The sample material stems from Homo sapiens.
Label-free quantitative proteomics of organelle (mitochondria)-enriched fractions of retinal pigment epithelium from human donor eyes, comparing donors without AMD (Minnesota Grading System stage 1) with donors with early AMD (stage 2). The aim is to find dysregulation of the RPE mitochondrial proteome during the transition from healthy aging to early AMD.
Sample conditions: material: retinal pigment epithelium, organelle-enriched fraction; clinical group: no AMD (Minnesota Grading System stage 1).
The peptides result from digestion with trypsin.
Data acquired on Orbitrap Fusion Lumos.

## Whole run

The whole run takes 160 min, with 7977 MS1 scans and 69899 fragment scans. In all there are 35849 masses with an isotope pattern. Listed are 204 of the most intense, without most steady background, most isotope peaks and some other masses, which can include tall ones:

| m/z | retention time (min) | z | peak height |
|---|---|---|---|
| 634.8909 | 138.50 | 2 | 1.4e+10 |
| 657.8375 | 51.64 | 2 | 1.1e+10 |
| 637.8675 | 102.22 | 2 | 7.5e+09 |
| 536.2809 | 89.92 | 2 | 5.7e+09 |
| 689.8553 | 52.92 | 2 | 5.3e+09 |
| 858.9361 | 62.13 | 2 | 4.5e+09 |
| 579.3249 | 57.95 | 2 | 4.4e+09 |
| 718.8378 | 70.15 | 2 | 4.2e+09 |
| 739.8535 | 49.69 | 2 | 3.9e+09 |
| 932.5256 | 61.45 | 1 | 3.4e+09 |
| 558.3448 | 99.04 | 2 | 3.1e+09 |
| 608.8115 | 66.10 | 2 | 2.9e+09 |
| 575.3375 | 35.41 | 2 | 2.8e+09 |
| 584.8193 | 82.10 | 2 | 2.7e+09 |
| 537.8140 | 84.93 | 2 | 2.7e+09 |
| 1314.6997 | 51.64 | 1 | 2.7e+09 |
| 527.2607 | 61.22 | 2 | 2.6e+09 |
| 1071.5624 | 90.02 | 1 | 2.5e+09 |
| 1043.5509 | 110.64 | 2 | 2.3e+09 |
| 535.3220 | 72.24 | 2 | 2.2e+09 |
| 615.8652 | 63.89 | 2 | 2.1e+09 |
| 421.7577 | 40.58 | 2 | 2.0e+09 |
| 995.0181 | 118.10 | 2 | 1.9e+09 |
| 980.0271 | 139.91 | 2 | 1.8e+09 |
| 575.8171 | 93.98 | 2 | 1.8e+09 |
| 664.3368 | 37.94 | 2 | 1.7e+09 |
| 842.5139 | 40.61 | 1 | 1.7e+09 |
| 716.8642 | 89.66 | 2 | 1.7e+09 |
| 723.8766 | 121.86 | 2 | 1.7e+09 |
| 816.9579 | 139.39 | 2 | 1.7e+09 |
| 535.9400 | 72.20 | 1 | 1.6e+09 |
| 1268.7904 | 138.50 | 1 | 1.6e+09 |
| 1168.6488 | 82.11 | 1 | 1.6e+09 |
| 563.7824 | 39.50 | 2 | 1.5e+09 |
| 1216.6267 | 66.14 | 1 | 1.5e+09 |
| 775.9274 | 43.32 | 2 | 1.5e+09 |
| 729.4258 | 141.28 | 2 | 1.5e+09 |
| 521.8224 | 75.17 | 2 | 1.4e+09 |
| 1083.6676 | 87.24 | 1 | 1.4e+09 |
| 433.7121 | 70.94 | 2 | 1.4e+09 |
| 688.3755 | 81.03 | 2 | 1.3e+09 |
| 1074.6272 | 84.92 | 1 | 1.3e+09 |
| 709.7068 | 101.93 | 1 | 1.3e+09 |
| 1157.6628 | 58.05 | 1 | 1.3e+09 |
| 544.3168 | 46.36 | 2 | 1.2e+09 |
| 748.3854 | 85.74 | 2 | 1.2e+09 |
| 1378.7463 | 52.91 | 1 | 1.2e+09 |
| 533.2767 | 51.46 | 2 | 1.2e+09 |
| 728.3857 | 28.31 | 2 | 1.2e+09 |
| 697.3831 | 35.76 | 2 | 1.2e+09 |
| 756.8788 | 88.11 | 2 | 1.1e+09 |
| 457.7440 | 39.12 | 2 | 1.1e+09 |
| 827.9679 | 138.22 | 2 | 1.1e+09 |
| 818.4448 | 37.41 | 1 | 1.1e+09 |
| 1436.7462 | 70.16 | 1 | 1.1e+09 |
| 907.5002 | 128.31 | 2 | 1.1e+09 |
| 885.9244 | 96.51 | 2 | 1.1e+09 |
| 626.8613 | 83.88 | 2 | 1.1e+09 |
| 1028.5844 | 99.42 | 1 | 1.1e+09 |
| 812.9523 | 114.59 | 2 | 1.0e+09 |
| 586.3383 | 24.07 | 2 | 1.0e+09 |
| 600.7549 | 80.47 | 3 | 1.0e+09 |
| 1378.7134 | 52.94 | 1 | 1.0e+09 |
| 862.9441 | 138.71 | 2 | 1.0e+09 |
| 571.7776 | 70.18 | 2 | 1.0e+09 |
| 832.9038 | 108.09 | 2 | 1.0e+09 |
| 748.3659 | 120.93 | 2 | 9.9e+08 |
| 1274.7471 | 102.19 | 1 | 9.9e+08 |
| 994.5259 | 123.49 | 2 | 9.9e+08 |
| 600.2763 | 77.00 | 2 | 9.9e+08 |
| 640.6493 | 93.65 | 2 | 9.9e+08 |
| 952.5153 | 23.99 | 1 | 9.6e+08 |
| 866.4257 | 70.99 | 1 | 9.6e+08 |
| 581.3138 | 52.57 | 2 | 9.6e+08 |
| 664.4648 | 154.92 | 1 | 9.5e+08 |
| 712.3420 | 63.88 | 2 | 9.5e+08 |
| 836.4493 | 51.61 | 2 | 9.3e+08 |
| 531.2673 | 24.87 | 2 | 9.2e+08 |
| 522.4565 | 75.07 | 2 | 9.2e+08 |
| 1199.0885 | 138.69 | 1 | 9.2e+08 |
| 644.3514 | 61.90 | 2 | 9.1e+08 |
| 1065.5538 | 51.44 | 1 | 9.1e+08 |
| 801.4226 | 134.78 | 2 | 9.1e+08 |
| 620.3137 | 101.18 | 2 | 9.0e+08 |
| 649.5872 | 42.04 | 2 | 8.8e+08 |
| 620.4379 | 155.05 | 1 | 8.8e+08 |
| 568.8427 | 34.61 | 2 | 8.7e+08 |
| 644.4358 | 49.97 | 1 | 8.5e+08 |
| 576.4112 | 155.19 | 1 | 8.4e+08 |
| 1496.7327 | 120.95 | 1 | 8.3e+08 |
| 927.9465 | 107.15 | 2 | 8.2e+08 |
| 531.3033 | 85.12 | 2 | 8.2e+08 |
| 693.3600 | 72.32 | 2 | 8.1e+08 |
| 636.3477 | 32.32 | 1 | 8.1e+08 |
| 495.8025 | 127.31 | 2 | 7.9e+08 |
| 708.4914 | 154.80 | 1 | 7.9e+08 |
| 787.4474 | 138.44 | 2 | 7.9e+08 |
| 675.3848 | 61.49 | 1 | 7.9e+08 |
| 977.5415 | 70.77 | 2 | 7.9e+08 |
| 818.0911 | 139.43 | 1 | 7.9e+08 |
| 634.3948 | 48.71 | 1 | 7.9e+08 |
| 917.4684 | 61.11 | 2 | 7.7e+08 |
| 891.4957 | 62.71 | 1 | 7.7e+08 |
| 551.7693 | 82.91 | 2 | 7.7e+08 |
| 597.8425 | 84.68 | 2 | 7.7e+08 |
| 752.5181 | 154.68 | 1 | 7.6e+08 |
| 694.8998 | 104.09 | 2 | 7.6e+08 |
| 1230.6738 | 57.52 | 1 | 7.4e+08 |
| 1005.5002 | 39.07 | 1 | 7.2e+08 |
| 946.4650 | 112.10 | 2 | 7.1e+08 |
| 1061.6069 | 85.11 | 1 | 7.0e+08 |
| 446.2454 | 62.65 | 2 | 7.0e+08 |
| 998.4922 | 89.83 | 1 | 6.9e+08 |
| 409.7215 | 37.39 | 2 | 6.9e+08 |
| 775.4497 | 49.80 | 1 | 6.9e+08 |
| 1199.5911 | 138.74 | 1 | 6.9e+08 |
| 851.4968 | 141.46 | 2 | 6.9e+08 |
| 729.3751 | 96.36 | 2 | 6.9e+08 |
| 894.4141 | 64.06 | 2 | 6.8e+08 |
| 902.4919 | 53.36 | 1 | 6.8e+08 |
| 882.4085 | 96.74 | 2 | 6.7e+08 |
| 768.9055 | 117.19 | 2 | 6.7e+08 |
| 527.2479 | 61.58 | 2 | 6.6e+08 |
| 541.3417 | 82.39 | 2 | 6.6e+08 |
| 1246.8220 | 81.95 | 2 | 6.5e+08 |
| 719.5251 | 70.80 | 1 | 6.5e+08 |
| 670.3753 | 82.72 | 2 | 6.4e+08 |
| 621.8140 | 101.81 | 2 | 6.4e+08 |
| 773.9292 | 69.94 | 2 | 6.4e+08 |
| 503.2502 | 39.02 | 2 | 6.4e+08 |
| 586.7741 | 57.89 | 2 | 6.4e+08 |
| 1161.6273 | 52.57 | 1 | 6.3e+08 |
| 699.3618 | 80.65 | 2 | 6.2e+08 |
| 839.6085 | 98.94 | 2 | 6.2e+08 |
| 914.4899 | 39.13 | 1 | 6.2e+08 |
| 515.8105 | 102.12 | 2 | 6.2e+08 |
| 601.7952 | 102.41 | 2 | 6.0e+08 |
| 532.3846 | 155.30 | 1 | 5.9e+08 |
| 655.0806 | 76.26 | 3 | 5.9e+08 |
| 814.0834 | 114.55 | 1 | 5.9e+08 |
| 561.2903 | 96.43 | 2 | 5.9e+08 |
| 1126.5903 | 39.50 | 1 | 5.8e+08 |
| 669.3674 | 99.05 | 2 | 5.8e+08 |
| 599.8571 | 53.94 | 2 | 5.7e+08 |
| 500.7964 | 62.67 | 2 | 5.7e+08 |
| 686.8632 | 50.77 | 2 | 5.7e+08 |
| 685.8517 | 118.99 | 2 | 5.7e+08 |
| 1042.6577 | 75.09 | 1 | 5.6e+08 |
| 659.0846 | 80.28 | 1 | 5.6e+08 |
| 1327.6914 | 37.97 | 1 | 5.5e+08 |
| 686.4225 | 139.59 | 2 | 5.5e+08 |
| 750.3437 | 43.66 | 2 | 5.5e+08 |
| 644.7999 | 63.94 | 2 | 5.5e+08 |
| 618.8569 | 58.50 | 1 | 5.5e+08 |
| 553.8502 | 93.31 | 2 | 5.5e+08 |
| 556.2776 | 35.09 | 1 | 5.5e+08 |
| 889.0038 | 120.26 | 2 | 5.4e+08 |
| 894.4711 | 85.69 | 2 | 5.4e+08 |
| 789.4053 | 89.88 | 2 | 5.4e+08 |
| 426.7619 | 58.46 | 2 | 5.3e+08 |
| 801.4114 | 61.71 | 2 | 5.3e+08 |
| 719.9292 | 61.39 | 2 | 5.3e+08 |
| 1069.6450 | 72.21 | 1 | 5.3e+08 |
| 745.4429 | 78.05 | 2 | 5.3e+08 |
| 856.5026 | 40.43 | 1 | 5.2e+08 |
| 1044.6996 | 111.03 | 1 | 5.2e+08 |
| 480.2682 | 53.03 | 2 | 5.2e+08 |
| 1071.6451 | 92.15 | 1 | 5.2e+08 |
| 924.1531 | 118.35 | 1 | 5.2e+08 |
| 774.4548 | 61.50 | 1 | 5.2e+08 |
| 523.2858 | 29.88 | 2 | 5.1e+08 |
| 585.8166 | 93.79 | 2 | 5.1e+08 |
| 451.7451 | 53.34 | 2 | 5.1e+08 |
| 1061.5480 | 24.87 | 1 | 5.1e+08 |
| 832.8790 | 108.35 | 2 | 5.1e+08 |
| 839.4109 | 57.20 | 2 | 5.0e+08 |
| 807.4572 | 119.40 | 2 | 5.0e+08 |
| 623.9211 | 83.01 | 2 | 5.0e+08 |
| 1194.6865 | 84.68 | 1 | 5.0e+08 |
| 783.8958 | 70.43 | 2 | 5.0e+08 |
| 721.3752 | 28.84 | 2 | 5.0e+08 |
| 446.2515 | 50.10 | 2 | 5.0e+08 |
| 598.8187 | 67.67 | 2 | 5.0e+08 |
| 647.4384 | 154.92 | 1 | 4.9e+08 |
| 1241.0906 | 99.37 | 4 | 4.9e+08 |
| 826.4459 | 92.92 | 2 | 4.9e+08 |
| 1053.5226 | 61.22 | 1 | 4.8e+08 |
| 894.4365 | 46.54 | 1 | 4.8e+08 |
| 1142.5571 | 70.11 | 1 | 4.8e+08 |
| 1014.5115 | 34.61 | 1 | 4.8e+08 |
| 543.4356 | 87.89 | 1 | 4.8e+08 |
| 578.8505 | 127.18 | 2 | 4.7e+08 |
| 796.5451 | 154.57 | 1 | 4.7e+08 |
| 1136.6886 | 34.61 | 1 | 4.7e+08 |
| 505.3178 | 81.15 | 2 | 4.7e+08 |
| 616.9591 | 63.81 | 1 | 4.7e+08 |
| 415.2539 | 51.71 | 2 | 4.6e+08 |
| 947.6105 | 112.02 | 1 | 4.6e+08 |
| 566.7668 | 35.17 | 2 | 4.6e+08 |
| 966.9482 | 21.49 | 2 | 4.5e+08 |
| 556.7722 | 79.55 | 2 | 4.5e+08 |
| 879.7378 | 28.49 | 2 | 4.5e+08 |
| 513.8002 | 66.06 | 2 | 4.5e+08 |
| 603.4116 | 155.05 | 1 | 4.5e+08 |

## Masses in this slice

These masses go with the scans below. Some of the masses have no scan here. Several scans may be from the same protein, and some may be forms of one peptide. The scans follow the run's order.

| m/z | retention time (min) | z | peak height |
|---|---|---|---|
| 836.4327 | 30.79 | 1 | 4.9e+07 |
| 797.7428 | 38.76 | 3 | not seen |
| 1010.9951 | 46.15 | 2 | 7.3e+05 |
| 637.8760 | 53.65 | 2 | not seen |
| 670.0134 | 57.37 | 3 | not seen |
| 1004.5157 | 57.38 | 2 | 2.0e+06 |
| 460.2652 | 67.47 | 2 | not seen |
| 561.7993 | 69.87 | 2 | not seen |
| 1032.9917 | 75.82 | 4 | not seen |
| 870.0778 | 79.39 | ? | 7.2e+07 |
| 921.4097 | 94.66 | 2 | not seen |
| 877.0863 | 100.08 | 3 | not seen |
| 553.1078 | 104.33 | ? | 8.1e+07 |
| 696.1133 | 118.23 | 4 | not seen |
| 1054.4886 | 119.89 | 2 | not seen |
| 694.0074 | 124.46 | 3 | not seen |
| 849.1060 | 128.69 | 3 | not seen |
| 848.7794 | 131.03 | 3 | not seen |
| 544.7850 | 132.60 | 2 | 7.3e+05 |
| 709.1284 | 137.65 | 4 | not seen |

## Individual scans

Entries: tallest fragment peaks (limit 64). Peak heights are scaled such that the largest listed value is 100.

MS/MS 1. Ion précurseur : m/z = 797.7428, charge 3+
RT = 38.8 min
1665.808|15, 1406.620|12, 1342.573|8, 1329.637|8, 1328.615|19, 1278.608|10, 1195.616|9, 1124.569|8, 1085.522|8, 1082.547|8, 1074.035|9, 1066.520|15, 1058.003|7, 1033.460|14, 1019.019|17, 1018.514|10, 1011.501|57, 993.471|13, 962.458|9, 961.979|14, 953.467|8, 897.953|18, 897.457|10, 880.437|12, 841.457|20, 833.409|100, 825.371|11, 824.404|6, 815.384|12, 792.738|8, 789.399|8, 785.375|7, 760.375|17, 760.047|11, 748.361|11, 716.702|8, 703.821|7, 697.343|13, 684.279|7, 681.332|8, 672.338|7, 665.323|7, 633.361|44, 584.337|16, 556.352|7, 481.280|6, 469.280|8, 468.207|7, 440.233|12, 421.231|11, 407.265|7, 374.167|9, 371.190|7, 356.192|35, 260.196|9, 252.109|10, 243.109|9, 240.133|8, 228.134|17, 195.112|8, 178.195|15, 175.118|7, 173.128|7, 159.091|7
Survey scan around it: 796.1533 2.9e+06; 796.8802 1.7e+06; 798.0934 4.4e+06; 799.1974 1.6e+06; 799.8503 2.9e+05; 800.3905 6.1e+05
Peak labels: 833.409 = y14^2+; 633.361 = y5; 356.192 = b3; 841.457 = y7; 897.953 = y15^2+ iso1; 228.134 = b2; 760.375 = y19^3+ iso1; 1019.019 = y17^2+ iso1; 1665.808 = y14; 1066.520 = b18^2+; 961.979 = y16^2+; 760.047 = y19^3+; 421.231 = y7^2+; 897.457 = y15^2+; 1018.514 = y17^2+; 243.109 = internal NQ; 1074.035 = y18-NH3^2+; 260.196 = y2; 1085.522 = y9; 953.467 = y16-NH3^2+; 1082.547 = y18^2+; 469.280 = b4; 195.112 = internal PP; 407.265 = y3; 1058.003 = b18-NH3^2+; 371.190 = internal QLE; 824.404 = y14-H2O^2+
Interpretation: LNQLEKPPEKEEDHAPEFIK
Estimated confidence: confident
From: Actin-associated protein FAM107A (FAM107A, O95990)

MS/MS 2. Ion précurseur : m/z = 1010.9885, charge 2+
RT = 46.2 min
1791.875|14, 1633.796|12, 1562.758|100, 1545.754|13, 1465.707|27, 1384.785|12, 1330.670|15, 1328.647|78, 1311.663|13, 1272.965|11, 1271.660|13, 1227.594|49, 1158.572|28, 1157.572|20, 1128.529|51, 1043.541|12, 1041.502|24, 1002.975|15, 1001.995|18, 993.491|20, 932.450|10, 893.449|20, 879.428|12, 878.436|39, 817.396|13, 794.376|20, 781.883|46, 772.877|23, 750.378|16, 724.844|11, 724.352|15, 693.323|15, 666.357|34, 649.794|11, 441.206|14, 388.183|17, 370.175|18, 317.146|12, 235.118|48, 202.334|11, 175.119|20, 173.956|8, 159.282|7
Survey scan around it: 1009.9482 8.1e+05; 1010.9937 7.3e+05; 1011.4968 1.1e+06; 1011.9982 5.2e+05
Peak labels: 1562.758 = y13; 1328.647 = y11; 1128.529 = y9; 1227.594 = y10; 235.118 = internal PH; 781.883 = y13^2+; 878.436 = y7; 666.357 = y5; 1465.707 = y12; 1041.502 = y8; 772.877 = y13-H2O^2+; 175.119 = y1; 893.449 = b10; 794.376 = b9; 1001.995 = precursor-H2O^2+; 370.175 = b5-H2O; 388.183 = b5; 693.323 = b8; 724.352 = y12-H2O^2+; 441.206 = b6-H2O; 817.396 = y14^2+; 1633.796 = y14; 879.428 = y16-H2O^2+; 317.146 = b4; 724.844 = y12-NH3^2+
Interpretation: ASSAAAPHTVSYPDNLTYR
Estimated confidence: confident
From: Diacylglycerol O-acyltransferase 1 (DGAT1, O75907)

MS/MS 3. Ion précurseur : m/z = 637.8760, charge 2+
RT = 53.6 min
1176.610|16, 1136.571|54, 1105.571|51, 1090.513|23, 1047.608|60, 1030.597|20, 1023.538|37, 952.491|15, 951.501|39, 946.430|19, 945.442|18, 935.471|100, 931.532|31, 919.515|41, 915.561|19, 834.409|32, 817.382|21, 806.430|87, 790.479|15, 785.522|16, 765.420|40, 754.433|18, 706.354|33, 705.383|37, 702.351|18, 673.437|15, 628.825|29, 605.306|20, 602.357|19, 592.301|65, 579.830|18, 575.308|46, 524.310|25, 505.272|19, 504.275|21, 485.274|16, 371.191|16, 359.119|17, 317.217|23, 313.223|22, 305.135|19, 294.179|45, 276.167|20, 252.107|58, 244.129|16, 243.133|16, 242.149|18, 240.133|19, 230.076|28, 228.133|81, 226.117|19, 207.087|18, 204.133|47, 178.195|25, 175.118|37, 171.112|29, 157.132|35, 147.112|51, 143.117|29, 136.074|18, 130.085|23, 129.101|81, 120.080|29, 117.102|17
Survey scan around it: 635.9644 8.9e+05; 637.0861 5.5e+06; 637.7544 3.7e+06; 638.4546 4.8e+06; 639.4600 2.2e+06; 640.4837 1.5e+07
Peak labels: 228.133 = b2; 129.101 = y1-H2O; 1047.608 = y9; 147.112 = y1; 294.179 = y2; 919.515 = y8; 120.080 = immonium F; 524.310 = y9^2+; 130.085 = y1-NH3; 276.167 = y2-H2O; 1030.597 = y9-NH3; 579.830 = y10-NH3^2+; 371.191 = internal EQL; 485.274 = b4; 790.479 = y7
Interpretation: VQKEQLAAIFK
Estimated confidence: confident
From: Matrix-remodeling-associated protein 7 (MXRA7, P84157)
Another precursor seems to contribute: VAGLETISTATGR (2+), giving 171.112 = b2; 175.118 = y1; 505.272 = y5; 592.301 = y6; 705.383 = y7; 806.430 = y8; 935.471 = y9; 1105.571 = y11; 1176.610 = y12

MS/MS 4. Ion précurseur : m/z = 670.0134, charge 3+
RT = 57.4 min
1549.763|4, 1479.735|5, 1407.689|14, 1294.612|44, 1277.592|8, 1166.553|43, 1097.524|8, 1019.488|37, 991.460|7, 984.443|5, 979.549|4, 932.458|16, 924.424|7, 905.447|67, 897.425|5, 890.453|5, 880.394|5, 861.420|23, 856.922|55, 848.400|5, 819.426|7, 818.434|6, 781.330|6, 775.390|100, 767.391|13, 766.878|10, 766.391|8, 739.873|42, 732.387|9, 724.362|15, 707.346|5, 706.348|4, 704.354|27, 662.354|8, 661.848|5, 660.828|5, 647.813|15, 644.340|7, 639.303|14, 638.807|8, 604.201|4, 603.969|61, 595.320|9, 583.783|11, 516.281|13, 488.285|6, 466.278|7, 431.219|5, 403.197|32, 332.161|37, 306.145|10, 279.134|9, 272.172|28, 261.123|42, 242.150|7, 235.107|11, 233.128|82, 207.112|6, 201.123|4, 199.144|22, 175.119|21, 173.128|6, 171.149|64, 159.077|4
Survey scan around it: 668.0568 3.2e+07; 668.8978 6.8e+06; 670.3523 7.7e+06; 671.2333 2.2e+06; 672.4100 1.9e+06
Peak labels: 775.390 = y13^2+; 233.128 = internal PY-CO; 905.447 = y15^2+; 171.149 = a2; 603.969 = y15^3+; 856.922 = y14^2+; 1294.612 = y10; 1166.553 = y9; 739.873 = y12^2+; 261.123 = internal PY; 1019.488 = y8; 332.161 = internal PYA; 403.197 = internal PYAA; 704.354 = y11^2+; 861.420 = y6; 199.144 = b2; 175.119 = y1; 932.458 = y7; 724.362 = y5; 647.813 = y10^2+; 639.303 = y10-NH3^2+; 1407.689 = y11; 516.281 = internal PYAAI; 235.107 = internal YA; 583.783 = y9^2+; 766.878 = y13-NH3^2+; 306.145 = internal YAA; 595.320 = y4; 1277.592 = y10-NH3; 638.807 = y10-H2O^2+; 766.391 = y13-H2O^2+; 242.150 = internal IQ; 644.340 = internal PYAAIQ; 466.278 = y3; 207.112 = internal YA-CO; 848.400 = y14-NH3^2+; 431.219 = y6^2+; 1549.763 = y13; 706.348 = y5-H2O; 159.077 = internal SA
Interpretation: VVPYAAIQFSAHEEYKR
Estimated confidence: confident
From: Mitochondrial coenzyme A transporter SLC25A42 (SLC25A42, Q86VD7)

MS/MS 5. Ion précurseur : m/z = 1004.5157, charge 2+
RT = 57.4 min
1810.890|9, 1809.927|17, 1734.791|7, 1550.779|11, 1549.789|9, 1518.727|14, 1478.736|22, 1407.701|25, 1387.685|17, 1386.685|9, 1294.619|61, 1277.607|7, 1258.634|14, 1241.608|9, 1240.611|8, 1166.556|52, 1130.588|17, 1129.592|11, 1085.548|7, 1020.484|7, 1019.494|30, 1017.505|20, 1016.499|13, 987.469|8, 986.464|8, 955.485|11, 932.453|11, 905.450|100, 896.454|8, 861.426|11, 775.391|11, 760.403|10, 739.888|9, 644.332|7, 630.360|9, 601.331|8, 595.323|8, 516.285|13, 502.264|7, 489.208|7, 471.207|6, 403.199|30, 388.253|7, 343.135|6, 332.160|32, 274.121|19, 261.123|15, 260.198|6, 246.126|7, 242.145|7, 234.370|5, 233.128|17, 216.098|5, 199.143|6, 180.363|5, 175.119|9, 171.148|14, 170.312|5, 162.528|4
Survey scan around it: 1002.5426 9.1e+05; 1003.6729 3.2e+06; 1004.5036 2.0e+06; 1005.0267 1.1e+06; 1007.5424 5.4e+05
Same neutral mass as scan 4, in a different charge state and at about the same time. The peaks in common include that scan's y7, y8, y9, y10, y11, y13, y13^2+ and y15^2+.
Peak labels: 905.450 = y15^2+; 1294.619 = y10; 1166.556 = y9; 332.160 = internal PYA; 1019.494 = y8; 403.199 = internal PYAA; 1407.701 = y11; 1478.736 = y12; 1809.927 = y15; 1130.588 = b11-NH3; 233.128 = internal PY-CO; 261.123 = internal PY; 171.148 = a2; 516.285 = internal PYAAI; 775.391 = y13^2+; 861.426 = y6; 1550.779 = y13 iso1; 1129.592 = b11-H2O; 932.453 = y7; 175.119 = y1; 1549.789 = y13; 601.331 = b6; 595.323 = y4; 896.454 = y15-H2O^2+; 1277.607 = y10-NH3; 199.143 = b2
Interpretation: VVPYAAIQFSAHEEYKR
Estimated confidence: confident
From: Mitochondrial coenzyme A transporter SLC25A42 (SLC25A42, Q86VD7)
Another precursor seems to contribute: LC(+57.02)SQMEQLEQENQQLK (2+), giving 260.198 = y2; 274.121 = b2; 388.253 = y3; 630.360 = y5; 1016.499 = y8; 1386.685 = y11

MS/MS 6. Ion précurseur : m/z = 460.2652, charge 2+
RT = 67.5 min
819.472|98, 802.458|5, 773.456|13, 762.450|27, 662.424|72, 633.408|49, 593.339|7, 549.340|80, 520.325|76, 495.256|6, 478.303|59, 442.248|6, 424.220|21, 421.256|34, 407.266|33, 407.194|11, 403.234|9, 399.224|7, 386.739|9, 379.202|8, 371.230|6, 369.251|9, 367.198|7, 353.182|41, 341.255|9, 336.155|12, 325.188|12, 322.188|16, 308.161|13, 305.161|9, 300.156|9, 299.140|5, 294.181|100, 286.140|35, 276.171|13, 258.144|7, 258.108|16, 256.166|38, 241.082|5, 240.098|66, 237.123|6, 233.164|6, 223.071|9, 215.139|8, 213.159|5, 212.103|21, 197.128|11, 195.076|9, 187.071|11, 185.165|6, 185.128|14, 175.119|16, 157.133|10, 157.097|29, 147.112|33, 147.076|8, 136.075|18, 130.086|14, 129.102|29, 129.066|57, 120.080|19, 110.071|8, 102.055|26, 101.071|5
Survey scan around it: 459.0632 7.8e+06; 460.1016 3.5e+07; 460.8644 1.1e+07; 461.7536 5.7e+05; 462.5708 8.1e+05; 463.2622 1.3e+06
Peak labels: 294.181 = y2; 549.340 = y5; 662.424 = y6; 240.098 = b2-H2O; 478.303 = y4; 353.182 = b3-H2O; 256.166 = internal LAA; 407.266 = y3; 147.112 = y1; 129.102 = y1-H2O; 102.055 = a1; 424.220 = b4-H2O; 120.080 = immonium F; 258.108 = b2; 130.086 = y1-NH3; 185.128 = internal LA; 773.456 = y7-NH3; 276.171 = y2-H2O; 157.133 = internal LA-CO; 403.234 = internal AAIF; 369.251 = internal LAAI; 495.256 = b5-H2O; 101.071 = immonium Q; 241.082 = b2-NH3
Interpretation: EQLAAIFK
Estimated confidence: confident
From: Matrix-remodeling-associated protein 7 (MXRA7, P84157)
Another precursor seems to contribute: VGEIVVFR (2+), giving 157.097 = b2; 175.119 = y1; 286.140 = b3; 322.188 = y2; 399.224 = b4; 421.256 = y3; 520.325 = y4; 633.408 = y5; 762.450 = y6; 819.472 = y7

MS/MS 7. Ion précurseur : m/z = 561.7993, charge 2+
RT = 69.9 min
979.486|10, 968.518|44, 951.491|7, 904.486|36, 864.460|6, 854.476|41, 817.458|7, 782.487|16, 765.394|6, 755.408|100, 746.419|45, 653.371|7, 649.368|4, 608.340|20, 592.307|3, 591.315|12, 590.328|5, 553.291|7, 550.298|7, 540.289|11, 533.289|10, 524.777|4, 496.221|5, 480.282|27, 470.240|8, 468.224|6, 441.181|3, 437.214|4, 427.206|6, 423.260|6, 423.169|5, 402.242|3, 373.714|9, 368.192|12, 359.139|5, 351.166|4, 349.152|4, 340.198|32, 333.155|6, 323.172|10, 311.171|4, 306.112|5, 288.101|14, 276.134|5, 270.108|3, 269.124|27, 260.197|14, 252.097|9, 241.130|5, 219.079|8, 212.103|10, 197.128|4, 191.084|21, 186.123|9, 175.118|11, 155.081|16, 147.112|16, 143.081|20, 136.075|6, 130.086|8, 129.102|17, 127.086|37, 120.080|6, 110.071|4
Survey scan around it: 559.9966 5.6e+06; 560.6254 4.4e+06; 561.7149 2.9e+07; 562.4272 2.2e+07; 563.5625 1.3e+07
Peak labels: 755.408 = y6; 968.518 = y8; 854.476 = y7; 127.086 = a2; 340.198 = a4; 269.124 = b3; 480.282 = y4; 608.340 = y5; 129.102 = y1-H2O; 155.081 = b2; 147.112 = y1; 260.197 = y2; 368.192 = b4; 591.315 = y5-NH3; 212.103 = internal PN; 533.289 = y9^2+; 252.097 = b3-NH3; 130.086 = y1-NH3; 951.491 = y8-NH3; 553.291 = precursor-NH3^2+; 423.260 = y3; 120.080 = immonium F; 136.075 = immonium Y; 333.155 = internal FQG; 496.221 = internal FQGY; 241.130 = a3; 276.134 = internal FQ; 351.166 = b4-NH3; 349.152 = internal QGY; 524.777 = y9-NH3^2+; 311.171 = internal PNV
Interpretation: GPNVFQGYLK
Estimated confidence: confident
From: Long-chain-fatty-acid--CoA ligase 1 (ACSL1, P33121)

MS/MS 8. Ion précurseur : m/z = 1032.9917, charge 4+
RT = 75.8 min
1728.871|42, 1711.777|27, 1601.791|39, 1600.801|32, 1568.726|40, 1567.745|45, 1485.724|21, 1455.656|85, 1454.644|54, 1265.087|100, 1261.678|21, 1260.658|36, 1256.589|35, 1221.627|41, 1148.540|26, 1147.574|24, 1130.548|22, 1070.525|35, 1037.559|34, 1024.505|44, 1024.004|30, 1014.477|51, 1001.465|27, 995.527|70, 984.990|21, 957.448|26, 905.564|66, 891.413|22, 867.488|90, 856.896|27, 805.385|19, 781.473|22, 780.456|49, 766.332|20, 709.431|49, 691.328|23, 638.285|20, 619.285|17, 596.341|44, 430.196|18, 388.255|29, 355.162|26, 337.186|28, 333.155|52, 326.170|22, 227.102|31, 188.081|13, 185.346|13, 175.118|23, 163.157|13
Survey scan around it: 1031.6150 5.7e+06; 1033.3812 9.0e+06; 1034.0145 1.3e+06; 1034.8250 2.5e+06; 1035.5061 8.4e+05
Peak labels: 1265.087 = y25^2+; 867.488 = b9; 1454.644 = y28^2+; 780.456 = b8; 709.431 = b7; 1567.745 = y14; 596.341 = b6; 1221.627 = b12; 1601.791 = b15 iso1; 1256.589 = y25-NH3^2+; 1037.559 = y9; 1600.801 = b15; 388.255 = y4; 1711.777 = y16; 957.448 = y18^2+; 355.162 = internal PEQ; 1147.574 = y10-H2O; 326.170 = internal PEV
Interpretation: KAAPEVLASPEQYTDPSSSAVSTTGSGDTEQTYTFHGALK
Estimated confidence: fairly confident
From: Transmembrane protein 72 (TMEM72, A0PK05)

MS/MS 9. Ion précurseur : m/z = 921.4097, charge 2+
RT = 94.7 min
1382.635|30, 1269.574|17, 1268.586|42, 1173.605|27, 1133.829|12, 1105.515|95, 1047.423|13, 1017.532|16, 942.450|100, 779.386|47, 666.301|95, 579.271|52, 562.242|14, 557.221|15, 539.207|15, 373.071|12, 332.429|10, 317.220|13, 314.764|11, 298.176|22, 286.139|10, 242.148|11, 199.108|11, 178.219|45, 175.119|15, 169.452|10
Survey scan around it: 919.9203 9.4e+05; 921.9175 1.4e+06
Peak labels: 942.450 = y7; 666.301 = y5; 1105.515 = y8; 579.271 = y4; 779.386 = y6; 1268.586 = y9; 1382.635 = y10; 298.176 = internal ISP; 557.221 = b6-NH3; 175.119 = y1; 562.242 = y4-NH3; 286.139 = b3
Interpretation: LGDSSNYYYISPFC(+57.02)R
Estimated confidence: confident
From: Rab-3A-interacting protein (RAB3IP, Q96QF0)

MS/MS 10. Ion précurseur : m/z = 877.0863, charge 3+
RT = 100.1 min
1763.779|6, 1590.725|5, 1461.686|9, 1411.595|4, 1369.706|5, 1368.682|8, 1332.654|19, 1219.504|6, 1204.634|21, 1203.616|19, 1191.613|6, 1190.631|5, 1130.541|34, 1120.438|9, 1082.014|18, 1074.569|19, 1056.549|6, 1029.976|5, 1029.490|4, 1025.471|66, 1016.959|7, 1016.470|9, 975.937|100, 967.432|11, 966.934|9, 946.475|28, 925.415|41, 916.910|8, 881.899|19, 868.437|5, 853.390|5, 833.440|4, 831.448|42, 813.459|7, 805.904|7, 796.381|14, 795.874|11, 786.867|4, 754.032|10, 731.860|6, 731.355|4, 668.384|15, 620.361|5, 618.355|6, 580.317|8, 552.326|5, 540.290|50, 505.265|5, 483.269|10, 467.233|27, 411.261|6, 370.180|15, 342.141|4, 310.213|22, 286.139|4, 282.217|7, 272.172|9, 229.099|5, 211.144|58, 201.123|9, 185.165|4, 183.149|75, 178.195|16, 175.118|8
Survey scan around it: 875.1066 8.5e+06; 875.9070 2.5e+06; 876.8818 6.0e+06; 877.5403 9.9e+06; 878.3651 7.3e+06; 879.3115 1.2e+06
Peak labels: 975.937 = y17^2+; 183.149 = internal LP-CO; 1025.471 = y18^2+; 211.144 = internal LP; 540.290 = y5; 831.448 = y7; 925.415 = y16^2+; 1130.541 = y20^2+; 946.475 = y8; 467.233 = b4; 310.213 = internal PLV; 881.899 = y15^2+; 1332.654 = y11; 1203.616 = y10; 1074.569 = y9; 1082.014 = y19^2+; 668.384 = y6; 370.180 = b3; 796.381 = y13^2+ iso1; 967.432 = y17-NH3^2+; 795.874 = y13^2+; 754.032 = y20^3+; 483.269 = y4; 1461.686 = y12; 201.123 = internal VT; 272.172 = y2; 1016.470 = y18-H2O^2+; 966.934 = y17-H2O^2+; 175.118 = y1; 580.317 = b5; 1016.959 = y18-NH3^2+; 411.261 = internal PLVT; 731.860 = y12^2+ iso1; 853.390 = y14^2+; 229.099 = a2; 552.326 = a5; 786.867 = y13-H2O^2+; 731.355 = y12^2+
Interpretation: C(+39.99)ILPLVTSGDEEEEKDYKGPNPR
Estimated confidence: leaning
From: Endoplasmic reticulum lectin 1 (ERLEC1, Q96DZ1), if the peptide is right

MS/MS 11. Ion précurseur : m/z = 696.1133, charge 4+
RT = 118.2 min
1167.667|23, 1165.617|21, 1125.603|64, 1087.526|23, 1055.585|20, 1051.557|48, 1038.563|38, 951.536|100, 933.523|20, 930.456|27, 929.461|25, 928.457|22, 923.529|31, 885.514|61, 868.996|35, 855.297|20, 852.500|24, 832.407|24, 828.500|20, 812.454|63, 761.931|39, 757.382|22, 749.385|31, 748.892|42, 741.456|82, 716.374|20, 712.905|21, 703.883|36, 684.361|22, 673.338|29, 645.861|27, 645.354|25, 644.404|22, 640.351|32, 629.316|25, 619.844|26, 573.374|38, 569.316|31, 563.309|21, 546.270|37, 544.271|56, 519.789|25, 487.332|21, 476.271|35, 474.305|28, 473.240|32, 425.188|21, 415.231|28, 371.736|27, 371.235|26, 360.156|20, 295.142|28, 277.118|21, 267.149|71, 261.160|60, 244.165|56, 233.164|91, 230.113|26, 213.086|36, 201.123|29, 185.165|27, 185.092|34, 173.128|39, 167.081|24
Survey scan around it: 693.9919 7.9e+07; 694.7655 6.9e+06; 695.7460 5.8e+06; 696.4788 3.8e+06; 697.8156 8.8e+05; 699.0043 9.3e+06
Peak labels: 812.454 = y14^2+; 761.931 = y13^2+; 703.883 = y12-NH3^2+; 868.996 = y15^2+; 923.529 = y8; 852.500 = y7; 1167.667 = y10; 487.332 = y4; 933.523 = y16^2+; 360.156 = b3
Interpretation: EMVTQAQQEITVQQLMAHLDAIRK
Estimated confidence: fairly confident
From: Coiled-coil domain-containing protein 90B, mitochondrial (CCDC90B, Q9GZT6)
Another precursor seems to contribute: LFETVEELSSPLTAHVTGR (3+), giving 261.160 = b2; 569.316 = y5; 640.351 = y6; 951.536 = y9; 1038.563 = y10; 1125.603 = y11

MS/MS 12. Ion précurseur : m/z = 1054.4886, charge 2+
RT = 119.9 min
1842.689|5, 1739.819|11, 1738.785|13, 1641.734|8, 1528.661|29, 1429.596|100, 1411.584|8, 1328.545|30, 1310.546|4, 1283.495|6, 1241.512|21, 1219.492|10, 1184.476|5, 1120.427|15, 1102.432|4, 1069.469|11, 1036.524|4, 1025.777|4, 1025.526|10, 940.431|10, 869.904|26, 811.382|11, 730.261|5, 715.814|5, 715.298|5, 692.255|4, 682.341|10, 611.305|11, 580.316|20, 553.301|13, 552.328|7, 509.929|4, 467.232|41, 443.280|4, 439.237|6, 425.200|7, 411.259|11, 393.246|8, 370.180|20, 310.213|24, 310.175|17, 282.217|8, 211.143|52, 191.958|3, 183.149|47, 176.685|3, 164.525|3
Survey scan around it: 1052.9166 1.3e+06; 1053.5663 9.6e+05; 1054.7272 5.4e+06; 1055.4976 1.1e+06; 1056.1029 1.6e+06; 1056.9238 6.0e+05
Peak labels: 1429.596 = y12; 211.143 = internal LP; 183.149 = internal LP-CO; 467.232 = b4; 1328.545 = y11; 1528.661 = y13; 869.904 = y15^2+; 310.213 = internal PLV; 1241.512 = y10; 580.316 = b5; 370.180 = b3; 310.175 = y2; 553.301 = y4; 1738.785 = y15; 1069.469 = y8; 811.382 = y6; 411.259 = internal PLVT; 682.341 = y5; 940.431 = y7; 1411.584 = y12-H2O; 1641.734 = y14; 425.200 = y3; 439.237 = a4; 715.298 = y12^2+; 1184.476 = y9; 1310.546 = y11-H2O
Interpretation: C(+39.99)ILPLVTSGDEEEEKDYK
Estimated confidence: leaning
From: Endoplasmic reticulum lectin 1 (ERLEC1, Q96DZ1), if the peptide is right

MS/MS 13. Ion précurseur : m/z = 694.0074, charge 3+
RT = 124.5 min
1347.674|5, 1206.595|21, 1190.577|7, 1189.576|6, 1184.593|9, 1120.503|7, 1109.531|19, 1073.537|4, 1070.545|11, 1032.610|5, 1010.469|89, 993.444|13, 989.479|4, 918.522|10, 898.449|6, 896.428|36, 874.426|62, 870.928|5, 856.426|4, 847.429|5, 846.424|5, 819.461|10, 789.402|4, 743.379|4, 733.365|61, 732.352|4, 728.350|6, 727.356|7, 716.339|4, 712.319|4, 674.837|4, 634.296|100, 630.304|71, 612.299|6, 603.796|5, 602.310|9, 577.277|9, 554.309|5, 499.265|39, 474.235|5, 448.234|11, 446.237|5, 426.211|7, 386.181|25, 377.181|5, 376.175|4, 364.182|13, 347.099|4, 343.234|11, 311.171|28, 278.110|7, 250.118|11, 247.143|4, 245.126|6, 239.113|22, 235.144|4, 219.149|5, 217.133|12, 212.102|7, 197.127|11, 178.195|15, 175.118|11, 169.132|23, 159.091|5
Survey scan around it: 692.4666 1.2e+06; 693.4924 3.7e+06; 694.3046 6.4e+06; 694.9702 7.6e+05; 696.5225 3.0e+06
Peak labels: 634.296 = y5; 1010.469 = y8; 630.304 = b5; 874.426 = b7; 733.365 = y6; 499.265 = b4; 896.428 = y7; 311.171 = internal PVN; 386.181 = b3; 169.132 = internal PV-CO; 239.113 = b2; 1206.595 = y10; 1109.531 = y9; 364.182 = b6^2+; 993.444 = y8-NH3; 217.133 = internal PF-CO; 197.127 = internal PV; 175.118 = y1; 448.234 = y3; 250.118 = internal NY-CO; 1070.545 = b9; 1184.593 = b10; 602.310 = a5; 577.277 = y4; 727.356 = b6; 278.110 = internal NY; 1190.577 = y10-NH3 iso1; 245.126 = internal PF; 1189.576 = y10-NH3; 612.299 = b5-H2O; 474.235 = internal PVNY; 603.796 = y10^2+; 377.181 = internal VNY; 347.099 = internal GEC(+57.02); 716.339 = y6-NH3
Interpretation: THFLMPFPVNYVGEC(+57.02)IR
Estimated confidence: confident
From: Presequence protease, mitochondrial (PITRM1, Q5JRX3)

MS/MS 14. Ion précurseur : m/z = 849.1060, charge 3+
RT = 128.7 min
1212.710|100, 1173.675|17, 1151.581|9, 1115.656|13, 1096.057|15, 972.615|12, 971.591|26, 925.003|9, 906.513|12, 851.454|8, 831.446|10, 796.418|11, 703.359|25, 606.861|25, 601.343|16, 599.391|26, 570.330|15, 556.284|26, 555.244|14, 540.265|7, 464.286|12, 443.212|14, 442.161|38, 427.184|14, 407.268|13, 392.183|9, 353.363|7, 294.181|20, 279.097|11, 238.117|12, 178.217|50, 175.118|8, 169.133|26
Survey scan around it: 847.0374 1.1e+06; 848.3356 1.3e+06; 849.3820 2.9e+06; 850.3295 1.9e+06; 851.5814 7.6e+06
Peak labels: 1212.710 = y11; 971.591 = y8; 599.391 = y5; 606.861 = y11^2+; 1096.057 = y19^2+; 1115.656 = y10; 238.117 = b3-H2O; 796.418 = y21^3+; 925.003 = y16^2+; 851.454 = y15^2+; 175.118 = y1
Interpretation: ASPVNDIFC(+57.02)Q(+0.98)SLPGSPFKPLTLR
Estimated confidence: leaning
Close rivals: ASPVN(+0.98)DIFC(+57.02)QSLPGSPFKPLTLR (doubtful)
From: Endoplasmic reticulum lectin 1 (ERLEC1, Q96DZ1)

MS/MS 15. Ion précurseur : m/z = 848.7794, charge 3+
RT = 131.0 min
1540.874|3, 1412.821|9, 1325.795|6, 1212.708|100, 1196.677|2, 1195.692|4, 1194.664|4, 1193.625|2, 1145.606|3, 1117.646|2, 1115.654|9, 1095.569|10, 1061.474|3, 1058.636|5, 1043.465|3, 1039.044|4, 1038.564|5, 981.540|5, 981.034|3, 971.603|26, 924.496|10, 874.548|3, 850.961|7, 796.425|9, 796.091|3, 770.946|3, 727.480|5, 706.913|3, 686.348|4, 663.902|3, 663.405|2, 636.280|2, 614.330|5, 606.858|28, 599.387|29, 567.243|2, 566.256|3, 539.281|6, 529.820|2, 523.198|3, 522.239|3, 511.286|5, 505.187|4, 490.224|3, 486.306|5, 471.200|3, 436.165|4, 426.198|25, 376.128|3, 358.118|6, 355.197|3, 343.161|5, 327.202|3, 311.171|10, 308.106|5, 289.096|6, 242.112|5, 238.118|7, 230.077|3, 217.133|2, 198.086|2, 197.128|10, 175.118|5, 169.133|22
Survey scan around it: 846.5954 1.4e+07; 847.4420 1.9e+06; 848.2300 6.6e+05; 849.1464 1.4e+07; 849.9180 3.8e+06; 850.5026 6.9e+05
Peak labels: 1212.708 = y11; 599.387 = y5; 606.858 = y11^2+; 971.603 = y8; 426.198 = internal PVND; 169.133 = internal PV-CO; 197.128 = internal PV; 924.496 = y16^2+; 311.171 = internal PVN; 1095.569 = y19^2+; 1412.821 = y13; 796.425 = y21^3+ iso1; 1115.654 = y10; 238.118 = b3-H2O; 850.961 = y15^2+; 1325.795 = y12; 289.096 = internal C(+57.02)Q; 358.118 = internal C(+57.02)QS-H2O; 539.281 = internal PVNDI; 981.540 = y17^2+ iso1; 343.161 = internal NDI; 242.112 = internal PGS; 727.480 = y6; 175.118 = y1; 614.330 = internal PGSPFK; 486.306 = y8^2+; 1058.636 = y9; 308.106 = internal FC(+57.02); 436.165 = internal FC(+57.02)Q; 1195.692 = y11-NH3; 686.348 = internal PVNDIF; 376.128 = internal C(+57.02)QS; 981.034 = y17^2+; 327.202 = a4; 230.077 = internal ND; 796.091 = y21^3+; 706.913 = y13^2+; 770.946 = y14^2+; 355.197 = b4; 1540.874 = y14; 523.198 = internal FC(+57.02)QS; 874.548 = y7; 663.902 = y12^2+ iso1; 566.256 = b6-H2O; 567.243 = b6-NH3; 663.405 = y12^2+; 529.820 = y9^2+; 1193.625 = y21^2+
Interpretation: ASPVNDIFC(+57.02)QSLPGSPFKPLTLR
Estimated confidence: confident
From: Endoplasmic reticulum lectin 1 (ERLEC1, Q96DZ1)

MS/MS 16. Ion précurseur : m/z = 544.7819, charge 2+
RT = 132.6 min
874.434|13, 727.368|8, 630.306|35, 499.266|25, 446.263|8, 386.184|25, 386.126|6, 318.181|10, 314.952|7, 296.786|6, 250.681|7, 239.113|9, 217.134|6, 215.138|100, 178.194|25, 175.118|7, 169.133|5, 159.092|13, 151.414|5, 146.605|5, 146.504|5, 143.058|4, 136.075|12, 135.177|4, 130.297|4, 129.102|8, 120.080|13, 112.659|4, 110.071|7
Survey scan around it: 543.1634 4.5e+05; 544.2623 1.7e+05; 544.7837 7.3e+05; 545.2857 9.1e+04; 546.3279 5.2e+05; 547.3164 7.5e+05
Compared with scan 13, the neutral mass is about 991.45 Da lighter. The peaks in common include that scan's b2, b3, b4, b5, b6 and b7. Moved by the same mass: that scan's y10 to 215.138 (y2 here).
Peak labels: 215.138 = y2; 630.306 = b5; 499.266 = b4; 386.184 = b3; 874.434 = b7; 120.080 = immonium F; 239.113 = b2; 727.368 = b6; 110.071 = immonium H
Interpretation: THFLMPFPV
Estimated confidence: confident
From: Presequence protease, mitochondrial (PITRM1, Q5JRX3)

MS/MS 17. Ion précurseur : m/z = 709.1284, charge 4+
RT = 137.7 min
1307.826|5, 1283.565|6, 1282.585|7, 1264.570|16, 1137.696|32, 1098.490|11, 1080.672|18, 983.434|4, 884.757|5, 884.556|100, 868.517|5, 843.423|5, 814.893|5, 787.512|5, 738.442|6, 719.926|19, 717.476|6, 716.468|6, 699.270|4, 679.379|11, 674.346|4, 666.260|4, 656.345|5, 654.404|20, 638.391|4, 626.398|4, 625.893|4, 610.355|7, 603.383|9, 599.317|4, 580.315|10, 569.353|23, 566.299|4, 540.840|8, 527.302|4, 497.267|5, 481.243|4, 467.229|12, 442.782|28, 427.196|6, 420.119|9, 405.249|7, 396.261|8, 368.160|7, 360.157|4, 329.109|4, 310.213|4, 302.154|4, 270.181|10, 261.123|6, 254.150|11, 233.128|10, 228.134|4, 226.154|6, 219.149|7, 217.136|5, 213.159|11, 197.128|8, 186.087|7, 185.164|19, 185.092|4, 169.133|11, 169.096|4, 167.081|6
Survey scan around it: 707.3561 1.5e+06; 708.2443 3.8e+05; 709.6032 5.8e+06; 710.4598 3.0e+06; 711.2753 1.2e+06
Peak labels: 884.556 = y9; 1137.696 = y12; 442.782 = y9^2+; 569.353 = y12^2+; 654.404 = y14^2+; 185.164 = a2; 719.926 = y15^2+; 1080.672 = y11; 1264.570 = b12-H2O; 467.229 = internal VGYF; 169.133 = internal PV-CO; 1098.490 = b10; 213.159 = b2; 254.150 = internal GPV; 679.379 = b6; 580.315 = b5; 270.181 = b3; 420.119 = internal SGC(+57.02)D; 603.383 = y6; 540.840 = y11^2+; 197.128 = internal PV; 1282.585 = b12; 368.160 = internal GYF; 167.081 = internal PS-H2O; 716.468 = y7; 868.517 = y18^2+; 787.512 = y8; 1307.826 = y14; 169.096 = internal PA; 228.134 = internal GIG; 185.092 = internal PS; 626.398 = y13^2+ iso1; 302.154 = internal IMG; 625.893 = y13^2+
Interpretation: IVGYFVSGC(+57.02)DPSIMGIGPVPAISGALKK
Estimated confidence: confident
From: 3-ketoacyl-CoA thiolase, mitochondrial (ACAA2, P42765)

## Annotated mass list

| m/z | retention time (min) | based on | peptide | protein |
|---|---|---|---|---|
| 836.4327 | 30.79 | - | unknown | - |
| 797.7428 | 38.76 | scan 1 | LNQLEKPPEKEEDHAPEFIK | FAM107A |
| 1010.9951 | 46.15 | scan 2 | ASSAAAPHTVSYPDNLTYR | DGAT1 |
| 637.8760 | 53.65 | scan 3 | VQKEQLAAIFK | MXRA7 |
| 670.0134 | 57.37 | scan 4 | VVPYAAIQFSAHEEYKR | SLC25A42 |
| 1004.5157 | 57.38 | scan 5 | VVPYAAIQFSAHEEYKR | SLC25A42 |
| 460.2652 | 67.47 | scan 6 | EQLAAIFK | MXRA7 |
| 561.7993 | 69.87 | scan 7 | GPNVFQGYLK | ACSL1 |
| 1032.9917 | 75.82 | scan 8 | KAAPEVLASPEQYTDPSSSAVSTTGSGDTEQTYTFHGALK | TMEM72 |
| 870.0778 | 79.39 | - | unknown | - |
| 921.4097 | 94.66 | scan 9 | LGDSSNYYYISPFC(+57.02)R | RAB3IP |
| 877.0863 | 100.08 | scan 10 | C(+39.99)ILPLVTSGDEEEEKDYKGPNPR (uncertain) | ERLEC1, if the peptide is right |
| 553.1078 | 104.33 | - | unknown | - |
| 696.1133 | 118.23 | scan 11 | EMVTQAQQEITVQQLMAHLDAIRK | CCDC90B |
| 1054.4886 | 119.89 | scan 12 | C(+39.99)ILPLVTSGDEEEEKDYK (uncertain) | ERLEC1, if the peptide is right |
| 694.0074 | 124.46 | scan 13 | THFLMPFPVNYVGEC(+57.02)IR | PITRM1 |
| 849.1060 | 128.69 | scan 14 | ASPVNDIFC(+57.02)Q(+0.98)SLPGSPFKPLTLR (site uncertain) | ERLEC1 |
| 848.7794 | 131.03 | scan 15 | ASPVNDIFC(+57.02)QSLPGSPFKPLTLR | ERLEC1 |
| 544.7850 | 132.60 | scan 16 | THFLMPFPV | PITRM1 |
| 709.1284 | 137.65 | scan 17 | IVGYFVSGC(+57.02)DPSIMGIGPVPAISGALKK | ACAA2 |

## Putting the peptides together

- Scans 3 and 6: 2 peptides of Matrix-remodeling-associated protein 7 (MXRA7, P84157). These scans cover residues 168-178 of its 204 residues.
- Scans 13 and 16: 2 peptides of Presequence protease, mitochondrial (PITRM1, Q5JRX3). These scans cover residues 855-871 of its 1037 residues.